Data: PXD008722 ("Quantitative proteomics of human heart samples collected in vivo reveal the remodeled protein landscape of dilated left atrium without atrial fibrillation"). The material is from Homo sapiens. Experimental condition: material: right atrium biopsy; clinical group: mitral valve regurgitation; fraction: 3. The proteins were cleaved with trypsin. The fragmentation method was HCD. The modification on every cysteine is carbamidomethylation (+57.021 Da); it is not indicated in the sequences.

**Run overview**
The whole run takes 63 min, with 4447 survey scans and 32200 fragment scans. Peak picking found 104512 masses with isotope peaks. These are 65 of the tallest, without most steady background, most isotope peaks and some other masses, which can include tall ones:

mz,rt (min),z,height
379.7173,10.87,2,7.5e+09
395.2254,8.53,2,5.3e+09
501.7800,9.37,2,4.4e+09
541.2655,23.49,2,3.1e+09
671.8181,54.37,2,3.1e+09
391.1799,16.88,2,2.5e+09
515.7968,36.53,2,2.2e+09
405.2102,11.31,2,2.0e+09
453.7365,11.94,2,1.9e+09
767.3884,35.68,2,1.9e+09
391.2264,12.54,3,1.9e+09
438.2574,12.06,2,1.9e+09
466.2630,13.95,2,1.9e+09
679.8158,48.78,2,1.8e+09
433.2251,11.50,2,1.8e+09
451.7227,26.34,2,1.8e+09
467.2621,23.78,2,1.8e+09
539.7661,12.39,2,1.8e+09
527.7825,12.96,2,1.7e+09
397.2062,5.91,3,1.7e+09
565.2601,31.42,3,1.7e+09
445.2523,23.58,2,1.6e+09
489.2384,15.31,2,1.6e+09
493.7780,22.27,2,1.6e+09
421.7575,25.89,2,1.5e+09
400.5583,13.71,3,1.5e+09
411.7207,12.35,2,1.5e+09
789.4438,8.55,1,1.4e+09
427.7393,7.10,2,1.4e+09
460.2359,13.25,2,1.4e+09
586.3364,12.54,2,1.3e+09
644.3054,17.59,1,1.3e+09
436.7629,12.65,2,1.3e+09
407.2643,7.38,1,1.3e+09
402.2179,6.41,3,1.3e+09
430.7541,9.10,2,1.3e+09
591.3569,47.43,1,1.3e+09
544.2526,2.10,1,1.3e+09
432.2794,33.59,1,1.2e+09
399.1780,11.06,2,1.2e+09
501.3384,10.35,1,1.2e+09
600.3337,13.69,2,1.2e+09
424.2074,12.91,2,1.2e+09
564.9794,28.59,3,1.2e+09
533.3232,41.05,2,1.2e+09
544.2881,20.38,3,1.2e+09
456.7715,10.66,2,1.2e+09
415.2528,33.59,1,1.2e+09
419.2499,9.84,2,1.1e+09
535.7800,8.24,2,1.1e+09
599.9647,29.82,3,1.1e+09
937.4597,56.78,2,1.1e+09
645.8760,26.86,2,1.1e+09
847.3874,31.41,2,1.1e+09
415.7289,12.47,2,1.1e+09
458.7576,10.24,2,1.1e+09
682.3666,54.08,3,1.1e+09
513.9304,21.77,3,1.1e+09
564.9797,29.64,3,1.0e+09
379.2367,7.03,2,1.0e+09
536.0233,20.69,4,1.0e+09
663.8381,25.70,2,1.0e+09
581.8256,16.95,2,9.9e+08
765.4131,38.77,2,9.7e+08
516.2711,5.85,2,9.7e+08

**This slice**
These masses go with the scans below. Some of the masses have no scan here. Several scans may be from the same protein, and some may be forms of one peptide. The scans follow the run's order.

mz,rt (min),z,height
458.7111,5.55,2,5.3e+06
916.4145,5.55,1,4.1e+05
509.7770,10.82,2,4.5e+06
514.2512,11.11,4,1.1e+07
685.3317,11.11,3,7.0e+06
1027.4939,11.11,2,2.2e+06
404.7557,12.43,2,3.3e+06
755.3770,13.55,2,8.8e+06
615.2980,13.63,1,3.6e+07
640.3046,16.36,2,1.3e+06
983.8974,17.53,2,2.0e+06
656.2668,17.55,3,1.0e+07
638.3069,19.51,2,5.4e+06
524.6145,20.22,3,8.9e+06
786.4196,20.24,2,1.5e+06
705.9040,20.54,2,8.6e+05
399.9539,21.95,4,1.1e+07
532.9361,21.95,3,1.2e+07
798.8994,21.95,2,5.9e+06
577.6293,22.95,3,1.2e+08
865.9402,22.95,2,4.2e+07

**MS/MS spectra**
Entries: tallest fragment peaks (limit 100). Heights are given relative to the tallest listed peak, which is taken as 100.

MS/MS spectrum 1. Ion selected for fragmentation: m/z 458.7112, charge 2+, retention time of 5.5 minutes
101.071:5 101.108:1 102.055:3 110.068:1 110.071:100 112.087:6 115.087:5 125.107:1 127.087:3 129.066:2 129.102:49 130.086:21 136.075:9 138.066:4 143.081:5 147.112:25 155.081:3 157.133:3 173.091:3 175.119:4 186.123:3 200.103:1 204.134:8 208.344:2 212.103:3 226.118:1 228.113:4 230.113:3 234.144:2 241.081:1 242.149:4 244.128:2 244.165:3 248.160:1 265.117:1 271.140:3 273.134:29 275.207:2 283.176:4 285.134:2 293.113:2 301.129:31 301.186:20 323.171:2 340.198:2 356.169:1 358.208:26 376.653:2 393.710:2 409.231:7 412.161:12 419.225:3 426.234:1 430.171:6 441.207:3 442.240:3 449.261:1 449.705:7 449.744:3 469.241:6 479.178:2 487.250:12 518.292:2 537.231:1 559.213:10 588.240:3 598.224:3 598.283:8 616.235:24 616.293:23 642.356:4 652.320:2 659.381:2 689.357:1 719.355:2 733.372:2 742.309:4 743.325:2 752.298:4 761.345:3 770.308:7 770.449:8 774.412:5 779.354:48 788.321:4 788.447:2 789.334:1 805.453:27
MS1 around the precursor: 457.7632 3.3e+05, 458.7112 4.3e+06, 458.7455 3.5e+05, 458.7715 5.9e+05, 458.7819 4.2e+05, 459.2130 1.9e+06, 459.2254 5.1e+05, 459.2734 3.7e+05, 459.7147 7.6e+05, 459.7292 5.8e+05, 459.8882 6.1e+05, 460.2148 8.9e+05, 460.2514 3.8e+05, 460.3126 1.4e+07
Interpretation: [+42.0106]-NCLEGPGK (highly likely)
Protein: Protein PAT1 homolog 2 (PATL2, C9JE40)
Explained peaks:
147.112	y1
204.134	y2
301.186	y3
358.208	y4
487.250	y5
244.128	y5^2
430.171	b3
559.213	b4
616.235	b5
770.308	b7
129.102	y1-18
130.086	y1-17
186.123	y2-18
283.176	y3-18
340.198	y4-18
469.241	y5-18
412.161	b3-18
598.224	b5-18
752.298	b7-18
129.066	a1
588.240	a5
449.705	precursor-18^2
212.103	int. GPG
101.108	imm K
102.055	imm E

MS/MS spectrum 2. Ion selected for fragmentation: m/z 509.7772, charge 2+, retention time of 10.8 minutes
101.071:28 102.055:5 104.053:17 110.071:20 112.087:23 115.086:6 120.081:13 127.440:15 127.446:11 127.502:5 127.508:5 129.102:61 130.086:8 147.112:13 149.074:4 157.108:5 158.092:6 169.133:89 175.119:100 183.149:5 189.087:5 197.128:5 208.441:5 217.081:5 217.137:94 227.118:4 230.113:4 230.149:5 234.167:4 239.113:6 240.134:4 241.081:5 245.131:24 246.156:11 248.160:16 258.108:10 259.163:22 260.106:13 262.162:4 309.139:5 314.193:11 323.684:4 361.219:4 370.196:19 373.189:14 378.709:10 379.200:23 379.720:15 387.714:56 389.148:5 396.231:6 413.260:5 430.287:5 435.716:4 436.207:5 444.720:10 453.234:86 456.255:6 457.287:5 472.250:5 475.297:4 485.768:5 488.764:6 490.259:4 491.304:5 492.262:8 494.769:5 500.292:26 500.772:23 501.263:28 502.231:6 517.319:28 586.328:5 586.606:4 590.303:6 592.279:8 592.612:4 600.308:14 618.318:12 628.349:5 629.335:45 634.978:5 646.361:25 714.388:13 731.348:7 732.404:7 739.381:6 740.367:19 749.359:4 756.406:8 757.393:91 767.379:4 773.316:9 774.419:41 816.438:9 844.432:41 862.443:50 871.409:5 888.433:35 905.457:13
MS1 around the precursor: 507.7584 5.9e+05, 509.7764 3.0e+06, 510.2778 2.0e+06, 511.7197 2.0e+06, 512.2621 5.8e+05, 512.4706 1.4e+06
Interpretation: LMQESVRR (almost certain)
Protein: DnaJ homolog subfamily C member 11 (DNAJC11, Q9NVH1)
Explained peaks:
175.119	y1
430.287	y3
517.319	y4
259.163	y4^2
646.361	y5
323.684	y5^2
774.419	y6
387.714	y6^2
905.457	y7
453.234	y7^2
245.131	b2
373.189	b3
502.231	b4
844.432	b7
157.108	y1-18
158.092	y1-17
314.193	y2-17
413.260	y3-17
500.292	y4-17
628.349	y5-18
629.335	y5-17
756.406	y6-18
757.393	y6-17
378.709	y6-18^2
379.200	y6-17^2
888.433	y7-17
444.720	y7-17^2
227.118	b2-18
217.137	a2
816.438	a7
500.772	precursor-18^2
501.263	precursor-17^2
189.087	int. ES-28
217.081	int. ES
230.113	int. QE-28
258.108	int. QE
260.106	int. MQ
389.148	int. MQE
472.250	int. ESVR
101.071	imm Q
102.055	imm E
104.053	imm M
112.087	imm R-17

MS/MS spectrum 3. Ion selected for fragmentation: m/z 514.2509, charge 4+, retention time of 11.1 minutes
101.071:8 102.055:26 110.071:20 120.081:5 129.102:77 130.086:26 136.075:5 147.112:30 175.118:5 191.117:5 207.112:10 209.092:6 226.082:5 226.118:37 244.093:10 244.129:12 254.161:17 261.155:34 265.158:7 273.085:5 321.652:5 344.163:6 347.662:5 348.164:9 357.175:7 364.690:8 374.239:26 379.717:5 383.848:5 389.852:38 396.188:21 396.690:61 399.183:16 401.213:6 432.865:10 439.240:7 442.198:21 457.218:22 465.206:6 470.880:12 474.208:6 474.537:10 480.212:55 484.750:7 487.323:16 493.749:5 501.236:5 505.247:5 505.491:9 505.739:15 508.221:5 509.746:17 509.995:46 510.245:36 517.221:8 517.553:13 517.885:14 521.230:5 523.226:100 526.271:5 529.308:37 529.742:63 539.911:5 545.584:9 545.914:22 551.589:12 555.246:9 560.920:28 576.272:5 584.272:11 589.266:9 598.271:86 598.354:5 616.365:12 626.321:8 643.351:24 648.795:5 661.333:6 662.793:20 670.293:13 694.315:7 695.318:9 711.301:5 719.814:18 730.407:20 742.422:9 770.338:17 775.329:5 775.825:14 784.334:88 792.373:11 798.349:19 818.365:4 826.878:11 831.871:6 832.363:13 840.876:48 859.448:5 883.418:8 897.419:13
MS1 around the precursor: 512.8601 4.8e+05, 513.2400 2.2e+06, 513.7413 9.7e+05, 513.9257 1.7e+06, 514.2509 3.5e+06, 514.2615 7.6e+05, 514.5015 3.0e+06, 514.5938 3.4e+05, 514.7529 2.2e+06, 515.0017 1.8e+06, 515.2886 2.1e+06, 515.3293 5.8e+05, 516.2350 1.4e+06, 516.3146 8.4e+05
Interpretation: RPQGSTCRDHENELLNK (almost certain)
Protein: Complement C2 (C2, P06681)
Explained peaks:
147.112	y1
261.155	y2
374.239	y3
487.323	y4
616.365	y5
730.407	y6
859.448	y7
510.245	y12^3
254.161	b2
439.240	b4
526.271	b5
529.742	b9^2
598.271	b10^2
399.183	b10^3
662.793	b11^2
442.198	b11^3
719.814	b12^2
480.212	b12^3
784.334	b13^2
523.226	b13^3
840.876	b14^2
560.920	b14^3
897.419	b15^2
129.102	y1-18
130.086	y1-17
244.129	y2-17
598.354	y5-18
521.230	b9-17^2
589.266	b10-18^2
711.301	b12-17^2
775.329	b13-18^2
775.825	b13-17^2
831.871	b14-18^2
832.363	b14-17^2
509.746	precursor-18^4
509.995	precursor-17^4
226.082	int. EN-18
226.118	int. PQ
244.093	int. EN
357.175	int. NEL
101.071	imm Q
102.055	imm E
110.071	imm H

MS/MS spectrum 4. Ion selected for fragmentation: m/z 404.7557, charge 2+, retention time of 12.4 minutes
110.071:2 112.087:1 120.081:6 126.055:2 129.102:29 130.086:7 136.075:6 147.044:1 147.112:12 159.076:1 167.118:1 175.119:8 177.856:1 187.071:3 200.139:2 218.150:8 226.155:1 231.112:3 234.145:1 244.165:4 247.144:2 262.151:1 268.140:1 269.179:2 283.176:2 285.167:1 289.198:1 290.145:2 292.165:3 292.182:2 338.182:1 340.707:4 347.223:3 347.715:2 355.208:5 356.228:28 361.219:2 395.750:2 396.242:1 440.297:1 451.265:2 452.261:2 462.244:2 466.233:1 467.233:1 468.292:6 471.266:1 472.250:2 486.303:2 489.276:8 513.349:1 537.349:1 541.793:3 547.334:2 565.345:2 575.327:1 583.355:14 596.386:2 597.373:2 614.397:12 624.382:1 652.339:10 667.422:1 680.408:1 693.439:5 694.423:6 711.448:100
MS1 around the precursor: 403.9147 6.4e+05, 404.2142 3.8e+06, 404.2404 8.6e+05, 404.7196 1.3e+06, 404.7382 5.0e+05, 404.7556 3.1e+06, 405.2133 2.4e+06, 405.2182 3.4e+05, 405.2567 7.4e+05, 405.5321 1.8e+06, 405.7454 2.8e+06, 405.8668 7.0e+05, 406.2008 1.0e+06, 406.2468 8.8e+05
Interpretation: unknown

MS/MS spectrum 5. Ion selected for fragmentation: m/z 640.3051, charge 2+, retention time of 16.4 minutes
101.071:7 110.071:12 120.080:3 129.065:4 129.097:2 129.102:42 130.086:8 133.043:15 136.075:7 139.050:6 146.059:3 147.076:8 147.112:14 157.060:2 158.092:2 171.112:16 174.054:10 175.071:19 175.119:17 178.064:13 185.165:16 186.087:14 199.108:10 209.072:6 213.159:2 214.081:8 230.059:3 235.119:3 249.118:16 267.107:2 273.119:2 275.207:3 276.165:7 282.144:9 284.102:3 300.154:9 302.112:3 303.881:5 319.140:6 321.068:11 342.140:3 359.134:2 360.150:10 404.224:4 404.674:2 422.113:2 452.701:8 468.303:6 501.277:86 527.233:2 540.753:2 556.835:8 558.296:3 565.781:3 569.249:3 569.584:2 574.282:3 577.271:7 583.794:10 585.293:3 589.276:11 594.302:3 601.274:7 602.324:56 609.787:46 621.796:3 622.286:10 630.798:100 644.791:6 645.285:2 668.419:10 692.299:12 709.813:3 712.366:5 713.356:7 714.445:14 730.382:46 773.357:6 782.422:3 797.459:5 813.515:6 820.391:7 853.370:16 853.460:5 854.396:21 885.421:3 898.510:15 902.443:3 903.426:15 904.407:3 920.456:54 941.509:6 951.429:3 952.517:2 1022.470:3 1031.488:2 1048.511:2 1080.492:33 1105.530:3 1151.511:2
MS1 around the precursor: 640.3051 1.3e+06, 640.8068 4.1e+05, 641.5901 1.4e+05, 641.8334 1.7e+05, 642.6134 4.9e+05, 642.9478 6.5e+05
Interpretation: SSGQW[+3.9949]QTPGATR (highly likely)
Protein: Complement C2 (C2, P06681)
Explained peaks:
175.119	y1
276.165	y2
404.224	y4
501.277	y5
602.324	y6
730.382	y7
920.456	y8
1048.511	y9
1105.530	y10
175.071	b2
360.150	b4
158.092	y1-17
585.293	y6-17
712.366	y7-18
713.356	y7-17
902.443	y8-18
903.426	y8-17
1031.488	y9-17
157.060	b2-18
214.081	b3-18
342.140	b4-18
147.076	a2
273.119	int. SGQ
101.071	imm Q

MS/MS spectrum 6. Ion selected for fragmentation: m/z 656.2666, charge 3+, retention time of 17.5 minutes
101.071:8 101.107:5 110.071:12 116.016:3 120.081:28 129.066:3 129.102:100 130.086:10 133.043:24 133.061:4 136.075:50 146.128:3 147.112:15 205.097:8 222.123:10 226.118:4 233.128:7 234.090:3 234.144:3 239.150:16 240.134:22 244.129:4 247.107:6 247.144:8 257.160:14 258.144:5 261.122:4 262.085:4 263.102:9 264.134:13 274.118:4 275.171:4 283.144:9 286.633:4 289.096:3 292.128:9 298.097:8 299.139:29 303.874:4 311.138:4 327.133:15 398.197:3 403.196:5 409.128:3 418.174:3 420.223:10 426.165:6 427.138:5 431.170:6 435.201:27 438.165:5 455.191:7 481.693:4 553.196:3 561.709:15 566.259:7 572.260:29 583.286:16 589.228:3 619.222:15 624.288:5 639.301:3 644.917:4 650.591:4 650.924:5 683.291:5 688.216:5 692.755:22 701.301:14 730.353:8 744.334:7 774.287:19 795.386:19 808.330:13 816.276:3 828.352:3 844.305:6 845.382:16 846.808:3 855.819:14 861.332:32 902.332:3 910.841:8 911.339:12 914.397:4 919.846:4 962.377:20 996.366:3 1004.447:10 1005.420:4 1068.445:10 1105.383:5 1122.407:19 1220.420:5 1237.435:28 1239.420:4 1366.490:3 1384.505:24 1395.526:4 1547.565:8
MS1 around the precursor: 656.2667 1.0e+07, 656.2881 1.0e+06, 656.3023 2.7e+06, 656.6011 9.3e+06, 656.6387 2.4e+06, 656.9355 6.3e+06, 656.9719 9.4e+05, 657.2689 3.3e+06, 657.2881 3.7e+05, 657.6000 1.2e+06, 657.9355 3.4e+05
Interpretation: KQYYFDCTCEHCQK (almost certain)
Protein: Histone-lysine N-methyltransferase SMYD1 (SMYD1, Q8NB12)
Explained peaks:
147.112	y1
275.171	y2
435.201	y3
572.260	y4
286.633	y4^2
701.301	y5
861.332	y6
431.170	y6^2
962.377	y7
481.693	y7^2
1122.407	y8
561.709	y8^2
1237.435	y9
619.222	y9^2
1384.505	y10
692.755	y10^2
1547.565	y11
774.287	y11^2
855.819	y12^2
919.846	y13^2
257.160	b2
420.223	b3
583.286	b4
730.353	b5
845.382	b6
1005.420	b7
1395.526	b10
846.808	b12^2
910.841	b13^2
129.102	y1-18
130.086	y1-17
258.144	y2-17
418.174	y3-17
683.291	y5-18
844.305	y6-17
1105.383	y8-17
553.196	y8-17^2
1220.420	y9-17
1366.490	y10-18
911.339	y13-17^2
239.150	b2-18
240.134	b2-17
120.081	b2-18^2
403.196	b3-17
566.259	b4-17
283.144	b4-18^2
828.352	b6-17
902.332	b13-17^2
101.107	a1
650.591	precursor-17^3
234.090	int. CT-28
262.085	int. CT
263.102	int. FD
264.134	int. QY-28
289.096	int. CQ
292.128	int. QY
298.097	int. HC
299.139	int. YY-28
311.138	int. YF
327.133	int. YY
409.128	int. CEH-18
426.165	int. YFD
427.138	int. CEH
455.191	int. QYY
589.228	int. YYFD
101.071	imm Q
110.071	imm H
133.043	imm C(cam)
136.075	imm Y
650.924	precursor-17^3 13C

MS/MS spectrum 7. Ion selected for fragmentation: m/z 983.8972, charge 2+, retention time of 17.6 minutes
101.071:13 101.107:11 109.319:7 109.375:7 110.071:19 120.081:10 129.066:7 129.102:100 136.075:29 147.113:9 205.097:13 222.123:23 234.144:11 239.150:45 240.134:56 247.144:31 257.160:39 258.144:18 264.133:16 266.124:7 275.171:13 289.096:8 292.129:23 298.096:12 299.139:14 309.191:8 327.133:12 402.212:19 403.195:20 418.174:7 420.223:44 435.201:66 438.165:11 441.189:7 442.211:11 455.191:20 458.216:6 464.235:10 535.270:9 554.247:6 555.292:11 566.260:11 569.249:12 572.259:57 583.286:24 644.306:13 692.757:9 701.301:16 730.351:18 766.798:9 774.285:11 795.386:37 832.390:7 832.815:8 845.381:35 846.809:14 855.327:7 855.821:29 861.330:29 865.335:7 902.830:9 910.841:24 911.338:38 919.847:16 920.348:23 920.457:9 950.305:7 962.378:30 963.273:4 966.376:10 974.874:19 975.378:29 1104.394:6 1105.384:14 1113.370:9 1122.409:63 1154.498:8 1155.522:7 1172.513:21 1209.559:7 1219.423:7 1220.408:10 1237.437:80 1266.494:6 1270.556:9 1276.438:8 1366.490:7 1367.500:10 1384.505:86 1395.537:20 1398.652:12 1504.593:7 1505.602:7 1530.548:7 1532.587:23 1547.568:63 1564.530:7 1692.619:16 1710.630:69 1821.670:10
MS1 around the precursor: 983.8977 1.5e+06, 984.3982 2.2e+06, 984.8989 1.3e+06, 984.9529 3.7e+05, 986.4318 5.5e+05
The same neutral mass as scan 6, at another charge and at about the same time. The peaks in common include that scan's y8, y9, y10, y10^2, y11, y11^2, y12^2 and y13^2.
Interpretation: KQYYFDCTCEHCQK (almost certain)
Protein: Histone-lysine N-methyltransferase SMYD1 (SMYD1, Q8NB12)
Explained peaks:
147.113	y1
275.171	y2
435.201	y3
572.259	y4
701.301	y5
861.330	y6
962.378	y7
1122.409	y8
1237.437	y9
1384.505	y10
692.757	y10^2
1547.568	y11
774.285	y11^2
1710.630	y12
855.821	y12^2
919.847	y13^2
257.160	b2
420.223	b3
583.286	b4
730.351	b5
845.381	b6
1266.494	b9
1395.537	b10
1532.587	b11
766.798	b11^2
1692.619	b12
846.809	b12^2
910.841	b13^2
129.102	y1-18
258.144	y2-17
418.174	y3-17
554.247	y4-18
1104.394	y8-18
1105.384	y8-17
1219.423	y9-18
1220.408	y9-17
1366.490	y10-18
1530.548	y11-17
1821.670	y13-17
911.338	y13-17^2
239.150	b2-18
240.134	b2-17
402.212	b3-18
403.195	b3-17
566.260	b4-17
101.107	a1
555.292	a4
1504.593	a11
975.378	precursor-17^2
264.133	int. QY-28
289.096	int. CQ
292.129	int. QY
298.096	int. HC
299.139	int. YY-28
327.133	int. YY
455.191	int. QYY
101.071	imm Q
110.071	imm H
120.081	imm F
136.075	imm Y
920.348	y13^2 13C
1367.500	y10-18 13C
1505.602	a11 13C

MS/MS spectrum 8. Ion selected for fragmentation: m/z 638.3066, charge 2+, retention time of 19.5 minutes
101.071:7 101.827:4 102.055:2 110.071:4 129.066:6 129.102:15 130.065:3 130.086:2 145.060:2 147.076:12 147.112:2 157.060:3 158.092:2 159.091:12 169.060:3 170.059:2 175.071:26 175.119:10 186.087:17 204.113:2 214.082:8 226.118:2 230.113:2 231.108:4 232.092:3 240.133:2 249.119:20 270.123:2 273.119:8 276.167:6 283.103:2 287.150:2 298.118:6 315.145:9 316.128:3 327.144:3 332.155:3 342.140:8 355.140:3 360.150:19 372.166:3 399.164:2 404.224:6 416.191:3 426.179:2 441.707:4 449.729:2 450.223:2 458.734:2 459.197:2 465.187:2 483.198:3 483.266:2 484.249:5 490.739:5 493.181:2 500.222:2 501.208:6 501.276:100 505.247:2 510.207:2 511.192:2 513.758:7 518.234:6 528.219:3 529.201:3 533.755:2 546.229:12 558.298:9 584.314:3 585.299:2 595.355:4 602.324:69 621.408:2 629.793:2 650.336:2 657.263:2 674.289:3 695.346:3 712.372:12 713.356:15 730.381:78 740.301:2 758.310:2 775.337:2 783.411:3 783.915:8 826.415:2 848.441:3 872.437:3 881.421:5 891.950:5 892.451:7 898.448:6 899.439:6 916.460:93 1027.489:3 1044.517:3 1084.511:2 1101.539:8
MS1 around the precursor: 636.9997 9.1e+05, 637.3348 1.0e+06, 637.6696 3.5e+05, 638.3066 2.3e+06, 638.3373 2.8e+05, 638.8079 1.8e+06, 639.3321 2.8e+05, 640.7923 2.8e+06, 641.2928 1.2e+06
Against scan 5, the neutral mass is about 4.00 Da lighter. The peaks in common include that scan's b2, b4, y1, y2, y4, y5, y6 and y7. Shifted by that mass: scan 5's y8 to 916.460, y9 to 1044.517, y10 to 1101.539.
Interpretation: SSGQWQTPGATR (almost certain)
Protein: Complement C2 (C2, P06681)
Explained peaks:
175.119	y1
276.167	y2
404.224	y4
501.276	y5
602.324	y6
730.381	y7
916.460	y8
458.734	y8^2
1044.517	y9
1101.539	y10
175.071	b2
232.092	b3
360.150	b4
546.229	b5
674.289	b6
775.337	b7
158.092	y1-17
483.266	y5-18
484.249	y5-17
584.314	y6-18
585.299	y6-17
712.372	y7-18
713.356	y7-17
898.448	y8-18
899.439	y8-17
449.729	y8-18^2
450.223	y8-17^2
1027.489	y9-17
513.758	y9-18^2
1084.511	y10-17
157.060	b2-18
214.082	b3-18
342.140	b4-18
528.219	b5-18
529.201	b5-17
657.263	b6-17
758.310	b7-17
147.076	a2
332.155	a4
518.234	a5
629.793	precursor-17^2
129.066	int. GA
145.060	int. SG
186.087	int. GQ
226.118	int. PGA
230.113	int. QT
273.119	int. SGQ
287.150	int. QW-28
315.145	int. QW
372.166	int. GQW
416.191	int. WQT
459.197	int. SGQW
500.222	int. GQWQ
101.071	imm Q
159.091	imm W

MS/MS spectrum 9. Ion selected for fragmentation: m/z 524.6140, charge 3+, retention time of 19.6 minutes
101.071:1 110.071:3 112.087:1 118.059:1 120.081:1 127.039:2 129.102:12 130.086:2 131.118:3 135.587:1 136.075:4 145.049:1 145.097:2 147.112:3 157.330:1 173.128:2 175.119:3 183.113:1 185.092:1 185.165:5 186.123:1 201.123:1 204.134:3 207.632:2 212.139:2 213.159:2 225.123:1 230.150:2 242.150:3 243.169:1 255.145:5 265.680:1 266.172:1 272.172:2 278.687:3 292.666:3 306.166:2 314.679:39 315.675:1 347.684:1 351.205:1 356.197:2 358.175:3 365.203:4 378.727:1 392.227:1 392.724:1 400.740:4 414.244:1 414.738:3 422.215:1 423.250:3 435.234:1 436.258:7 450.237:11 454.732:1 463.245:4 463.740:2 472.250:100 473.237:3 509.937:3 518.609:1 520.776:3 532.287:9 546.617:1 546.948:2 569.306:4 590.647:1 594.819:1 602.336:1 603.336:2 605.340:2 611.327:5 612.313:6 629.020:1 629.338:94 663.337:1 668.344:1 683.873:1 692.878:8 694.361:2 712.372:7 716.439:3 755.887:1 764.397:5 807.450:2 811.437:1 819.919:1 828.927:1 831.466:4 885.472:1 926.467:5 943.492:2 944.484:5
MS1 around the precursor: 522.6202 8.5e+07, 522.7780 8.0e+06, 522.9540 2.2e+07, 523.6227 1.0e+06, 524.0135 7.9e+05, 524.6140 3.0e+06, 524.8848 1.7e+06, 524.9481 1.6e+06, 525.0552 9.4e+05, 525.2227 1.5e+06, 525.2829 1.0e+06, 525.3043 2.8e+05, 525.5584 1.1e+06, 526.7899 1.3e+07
Interpretation: TRRVDTVDPPYPR (almost certain)
Protein: Vitronectin (VTN, P04004)
Explained peaks:
175.119	y1
272.172	y2
435.234	y3
532.287	y4
629.338	y5
944.484	y8
207.632	b3^2
314.679	b5^2
365.203	b6^2
414.738	b7^2
943.492	b8
472.250	b8^2
520.776	b9^2
569.306	b10^2
255.145	y2-17
612.313	y5-17
611.327	b5-17
306.166	b5-17^2
712.372	b6-17
356.197	b6-18^2
811.437	b7-17
926.467	b8-17
463.245	b8-18^2
463.740	b8-17^2
518.609	precursor-18^3
173.128	int. TV-28
183.113	int. TV-18
201.123	int. TV
358.175	int. PPY
112.087	imm R-17
136.075	imm Y

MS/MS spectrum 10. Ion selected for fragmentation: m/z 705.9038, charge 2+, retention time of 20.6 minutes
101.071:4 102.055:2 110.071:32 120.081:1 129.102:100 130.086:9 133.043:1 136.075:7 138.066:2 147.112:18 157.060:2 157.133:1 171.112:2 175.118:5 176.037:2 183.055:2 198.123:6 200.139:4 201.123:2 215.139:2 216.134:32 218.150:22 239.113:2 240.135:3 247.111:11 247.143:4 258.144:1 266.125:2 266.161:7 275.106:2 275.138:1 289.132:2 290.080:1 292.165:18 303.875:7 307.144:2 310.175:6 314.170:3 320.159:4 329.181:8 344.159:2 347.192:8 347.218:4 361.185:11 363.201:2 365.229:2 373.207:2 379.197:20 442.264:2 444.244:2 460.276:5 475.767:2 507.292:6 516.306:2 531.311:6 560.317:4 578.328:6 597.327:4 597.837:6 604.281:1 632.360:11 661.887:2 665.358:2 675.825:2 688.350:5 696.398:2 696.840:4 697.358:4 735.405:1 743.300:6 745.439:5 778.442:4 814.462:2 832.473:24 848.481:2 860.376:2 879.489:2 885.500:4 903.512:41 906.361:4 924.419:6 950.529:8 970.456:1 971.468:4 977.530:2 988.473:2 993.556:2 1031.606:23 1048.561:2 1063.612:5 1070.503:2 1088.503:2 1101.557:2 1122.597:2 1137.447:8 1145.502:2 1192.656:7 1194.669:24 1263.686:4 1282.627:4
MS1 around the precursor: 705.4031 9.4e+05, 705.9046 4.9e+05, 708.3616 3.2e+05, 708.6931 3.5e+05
Interpretation: SKYKASITALEAK via the M+1 peak (almost certain)
Protein: Myosin-9 (MYH9, P35579)
Explained peaks:
147.112	y1
218.150	y2
347.192	y3
460.276	y4
531.311	y5
632.360	y6
745.439	y7
832.473	y8
903.512	y9
1031.606	y10
516.306	y10^2
1194.669	y11
597.837	y11^2
661.887	y12^2
216.134	b2
379.197	b3
507.292	b4
578.328	b5
665.358	b6
778.442	b7
879.489	b8
950.529	b9
475.767	b9^2
1063.612	b10
1192.656	b11
1263.686	b12
129.102	y1-18
130.086	y1-17
200.139	y2-18
201.123	y2-17
329.181	y3-18
442.264	y4-18
814.462	y8-18
885.500	y9-18
198.123	b2-18
361.185	b3-18
560.317	b5-18
696.398	precursor-18^2
215.139	int. IT
292.165	int. KY
314.170	int. ALE
363.201	int. YKA
373.207	int. ASIT
102.055	imm E
136.075	imm Y

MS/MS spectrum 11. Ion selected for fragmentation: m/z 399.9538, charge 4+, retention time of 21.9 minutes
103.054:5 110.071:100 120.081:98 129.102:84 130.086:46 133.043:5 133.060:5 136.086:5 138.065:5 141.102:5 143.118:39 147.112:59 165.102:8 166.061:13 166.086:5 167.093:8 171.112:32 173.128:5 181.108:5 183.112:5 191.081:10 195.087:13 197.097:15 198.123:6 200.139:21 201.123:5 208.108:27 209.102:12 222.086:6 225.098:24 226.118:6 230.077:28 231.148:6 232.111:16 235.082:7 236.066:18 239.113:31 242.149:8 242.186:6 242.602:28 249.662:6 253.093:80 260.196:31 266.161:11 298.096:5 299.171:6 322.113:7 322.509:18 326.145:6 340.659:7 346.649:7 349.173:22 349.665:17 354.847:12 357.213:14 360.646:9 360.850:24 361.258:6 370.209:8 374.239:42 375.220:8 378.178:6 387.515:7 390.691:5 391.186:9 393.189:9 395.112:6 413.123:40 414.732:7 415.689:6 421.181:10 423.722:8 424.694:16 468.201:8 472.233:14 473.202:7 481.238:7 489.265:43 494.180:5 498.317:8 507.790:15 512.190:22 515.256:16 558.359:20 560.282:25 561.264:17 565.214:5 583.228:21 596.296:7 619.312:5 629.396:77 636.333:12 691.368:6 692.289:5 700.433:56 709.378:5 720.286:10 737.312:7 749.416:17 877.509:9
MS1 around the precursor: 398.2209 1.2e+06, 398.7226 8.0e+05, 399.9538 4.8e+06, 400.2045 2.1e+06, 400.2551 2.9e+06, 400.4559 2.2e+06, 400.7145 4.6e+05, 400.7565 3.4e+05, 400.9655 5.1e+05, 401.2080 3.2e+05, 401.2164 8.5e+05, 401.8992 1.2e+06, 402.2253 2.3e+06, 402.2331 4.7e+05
Interpretation: DHCVAHKLFN[+0.9840]NLK (more likely than not); alternatively DHCVAHKLFNN[+0.9840]LK (less likely)
Same sequence; the site is what is uncertain.
Protein: Cytochrome b-c1 complex subunit 6, mitochondrial (UQCRH, P07919) (or a close relative)
Explained peaks (top candidate):
147.112	y1
260.196	y2
374.239	y3
489.265	y4
636.333	y5
749.416	y6
877.509	y7
507.790	y8^2
253.093	b2
413.123	b3
512.190	b4
583.228	b5
720.286	b6
360.646	b6^2
424.694	b7^2
481.238	b8^2
129.102	y1-18
130.086	y1-17
242.186	y2-18
357.213	y3-17
619.312	y5-17
235.082	b2-18
395.112	b3-18
494.180	b4-18
565.214	b5-18
415.689	b7-18^2
225.098	a2
692.289	a6
143.118	int. VA-28
171.112	int. VA
181.108	int. AH-28
209.102	int. AH
230.077	int. N[+0.9840]N
266.161	int. HK
298.096	int. HC
468.201	int. HCVA
110.071	imm H
120.081	imm F
133.043	imm C(cam)

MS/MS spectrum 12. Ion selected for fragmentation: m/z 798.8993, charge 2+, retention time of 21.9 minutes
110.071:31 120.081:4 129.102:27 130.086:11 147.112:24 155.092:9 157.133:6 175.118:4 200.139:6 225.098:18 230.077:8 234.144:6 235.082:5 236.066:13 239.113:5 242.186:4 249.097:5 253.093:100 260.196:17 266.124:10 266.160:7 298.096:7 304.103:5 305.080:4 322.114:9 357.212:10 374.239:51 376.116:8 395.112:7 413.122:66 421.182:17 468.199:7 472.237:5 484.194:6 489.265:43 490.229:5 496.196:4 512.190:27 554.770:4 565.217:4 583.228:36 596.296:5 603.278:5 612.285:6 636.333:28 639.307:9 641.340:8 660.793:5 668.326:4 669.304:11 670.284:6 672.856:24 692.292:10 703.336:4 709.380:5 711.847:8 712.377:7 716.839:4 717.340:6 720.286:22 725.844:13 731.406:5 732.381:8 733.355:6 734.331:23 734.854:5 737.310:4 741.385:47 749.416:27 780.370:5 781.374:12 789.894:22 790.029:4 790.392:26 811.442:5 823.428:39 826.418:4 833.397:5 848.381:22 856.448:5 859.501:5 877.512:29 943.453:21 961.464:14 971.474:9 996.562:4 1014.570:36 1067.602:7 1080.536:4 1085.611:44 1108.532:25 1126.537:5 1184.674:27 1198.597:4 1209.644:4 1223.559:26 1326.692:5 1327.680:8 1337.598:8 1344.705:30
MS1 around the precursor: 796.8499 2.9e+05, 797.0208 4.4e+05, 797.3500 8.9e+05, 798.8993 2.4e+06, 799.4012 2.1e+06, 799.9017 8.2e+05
Interpretation: DHCVAHKLFN[+0.9840]NLK (almost certain)
Protein: Cytochrome b-c1 complex subunit 6, mitochondrial (UQCRH, P07919) (or a close relative)
Explained peaks:
147.112	y1
260.196	y2
374.239	y3
489.265	y4
636.333	y5
749.416	y6
877.512	y7
1014.570	y8
1085.611	y9
1184.674	y10
1344.705	y11
672.856	y11^2
741.385	y12^2
253.093	b2
413.122	b3
512.190	b4
583.228	b5
720.286	b6
848.381	b7
961.464	b8
1108.532	b9
554.770	b9^2
1223.559	b10
612.285	b10^2
1337.598	b11
669.304	b11^2
725.844	b12^2
129.102	y1-18
130.086	y1-17
242.186	y2-18
357.212	y3-17
472.237	y4-17
1327.680	y11-17
235.082	b2-18
395.112	b3-18
565.217	b5-18
943.453	b8-18
603.278	b10-18^2
660.793	b11-17^2
716.839	b12-18^2
717.340	b12-17^2
225.098	a2
484.194	a4
692.292	a6
1080.536	a9
789.894	precursor-18^2
790.392	precursor-17^2
230.077	int. N[+0.9840]N
266.160	int. HK
298.096	int. HC
468.199	int. HCVA
490.229	int. LFN[+0.9840]N
110.071	imm H
120.081	imm F

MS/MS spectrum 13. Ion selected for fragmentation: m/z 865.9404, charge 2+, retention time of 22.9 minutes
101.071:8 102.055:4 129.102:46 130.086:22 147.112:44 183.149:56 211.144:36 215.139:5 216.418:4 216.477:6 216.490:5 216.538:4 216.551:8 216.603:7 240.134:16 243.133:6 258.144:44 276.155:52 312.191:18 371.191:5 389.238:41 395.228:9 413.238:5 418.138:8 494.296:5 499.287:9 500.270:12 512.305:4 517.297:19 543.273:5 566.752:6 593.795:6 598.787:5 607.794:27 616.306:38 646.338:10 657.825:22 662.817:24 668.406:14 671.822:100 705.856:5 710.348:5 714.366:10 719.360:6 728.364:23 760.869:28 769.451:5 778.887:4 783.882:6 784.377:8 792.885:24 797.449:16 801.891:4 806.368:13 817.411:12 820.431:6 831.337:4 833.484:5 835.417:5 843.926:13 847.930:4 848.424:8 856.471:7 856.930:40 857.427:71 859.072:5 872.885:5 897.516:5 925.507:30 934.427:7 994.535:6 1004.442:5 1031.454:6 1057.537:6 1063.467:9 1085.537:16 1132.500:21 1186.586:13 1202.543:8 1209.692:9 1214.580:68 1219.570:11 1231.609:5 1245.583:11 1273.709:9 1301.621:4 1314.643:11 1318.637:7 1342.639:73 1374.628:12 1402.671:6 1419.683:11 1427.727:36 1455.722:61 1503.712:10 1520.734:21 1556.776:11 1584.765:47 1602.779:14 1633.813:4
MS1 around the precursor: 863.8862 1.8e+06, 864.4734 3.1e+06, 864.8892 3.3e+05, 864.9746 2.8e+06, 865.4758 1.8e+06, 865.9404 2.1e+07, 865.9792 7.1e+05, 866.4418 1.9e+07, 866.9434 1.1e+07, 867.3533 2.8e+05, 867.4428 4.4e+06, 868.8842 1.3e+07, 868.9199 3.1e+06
Interpretation: PLTTVREQCEQLEK (almost certain)
Protein: Cytochrome b-c1 complex subunit 6, mitochondrial (UQCRH, P07919) (or a close relative)
Explained peaks:
147.112	y1
276.155	y2
389.238	y3
517.297	y4
646.338	y5
806.368	y6
934.427	y7
1063.467	y8
1219.570	y9
1318.637	y10
1419.683	y11
710.348	y11^2
1520.734	y12
760.869	y12^2
1633.813	y13
817.411	y13^2
211.144	b2
312.191	b3
413.238	b4
512.305	b5
668.406	b6
797.449	b7
925.507	b8
1085.537	b9
543.273	b9^2
1214.580	b10
607.794	b10^2
1342.639	b11
671.822	b11^2
1455.722	b12
728.364	b12^2
1584.765	b13
792.885	b13^2
129.102	y1-18
130.086	y1-17
258.144	y2-18
499.287	y4-18
500.270	y4-17
1202.543	y9-17
1301.621	y10-17
1402.671	y11-17
1503.712	y12-17
395.228	b4-18
494.296	b5-18
598.787	b10-18^2
662.817	b11-18^2
719.360	b12-18^2
783.882	b13-18^2
784.377	b13-17^2
183.149	a2
769.451	a7
897.516	a8
1057.537	a9
1186.586	a10
1314.643	a11
1427.727	a12
1556.776	a13
856.930	precursor-18^2
857.427	precursor-17^2
215.139	int. LT
243.133	int. LE
371.191	int. EQL
418.138	int. EQC
101.071	imm Q
102.055	imm E

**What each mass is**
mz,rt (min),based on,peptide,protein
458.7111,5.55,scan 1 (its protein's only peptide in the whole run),[+42.0106]-NCLEGPGK,PATL2 (rests on one peptide)
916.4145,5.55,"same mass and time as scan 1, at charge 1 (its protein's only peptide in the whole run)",[+42.0106]-NCLEGPGK,PATL2 (rests on one peptide)
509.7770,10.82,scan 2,LMQESVRR,DNAJC11
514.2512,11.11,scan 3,RPQGSTCRDHENELLNK,C2
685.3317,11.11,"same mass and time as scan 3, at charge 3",RPQGSTCRDHENELLNK,C2
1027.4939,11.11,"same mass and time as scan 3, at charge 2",RPQGSTCRDHENELLNK,C2
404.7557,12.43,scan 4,no label,-
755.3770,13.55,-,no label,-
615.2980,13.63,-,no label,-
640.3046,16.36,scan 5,SSGQW[+3.9949]QTPGATR,C2
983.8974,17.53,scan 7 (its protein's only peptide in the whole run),KQYYFDCTCEHCQK,SMYD1 (rests on one peptide)
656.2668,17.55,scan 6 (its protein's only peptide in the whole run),KQYYFDCTCEHCQK,SMYD1 (rests on one peptide)
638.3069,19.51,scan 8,SSGQWQTPGATR,C2
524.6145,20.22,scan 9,TRRVDTVDPPYPR,VTN
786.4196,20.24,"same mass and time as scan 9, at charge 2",TRRVDTVDPPYPR,VTN
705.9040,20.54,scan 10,SKYKASITALEAK via the M+1 peak,MYH9
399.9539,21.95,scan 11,DHCVAHKLFN[+0.9840]NLK (site uncertain),UQCRH (or a close relative)
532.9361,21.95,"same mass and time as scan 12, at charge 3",DHCVAHKLFN[+0.9840]NLK,UQCRH (or a close relative)
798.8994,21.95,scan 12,DHCVAHKLFN[+0.9840]NLK,UQCRH (or a close relative)
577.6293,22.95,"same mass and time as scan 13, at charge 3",PLTTVREQCEQLEK,UQCRH (or a close relative)
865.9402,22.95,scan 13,PLTTVREQCEQLEK,UQCRH (or a close relative)

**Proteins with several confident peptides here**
- Scans 3, 5 and 8: 2 peptides of Complement C2 (C2, P06681). These scans cover residues 66-77 and 594-610 of its 752 residues.
- Scans 11, 12 and 13: 2 peptides of Cytochrome b-c1 complex subunit 6, mitochondrial (UQCRH, P07919). These scans cover residues 29-42 and 79-91 of its 91 residues. Each could also come from a close relative.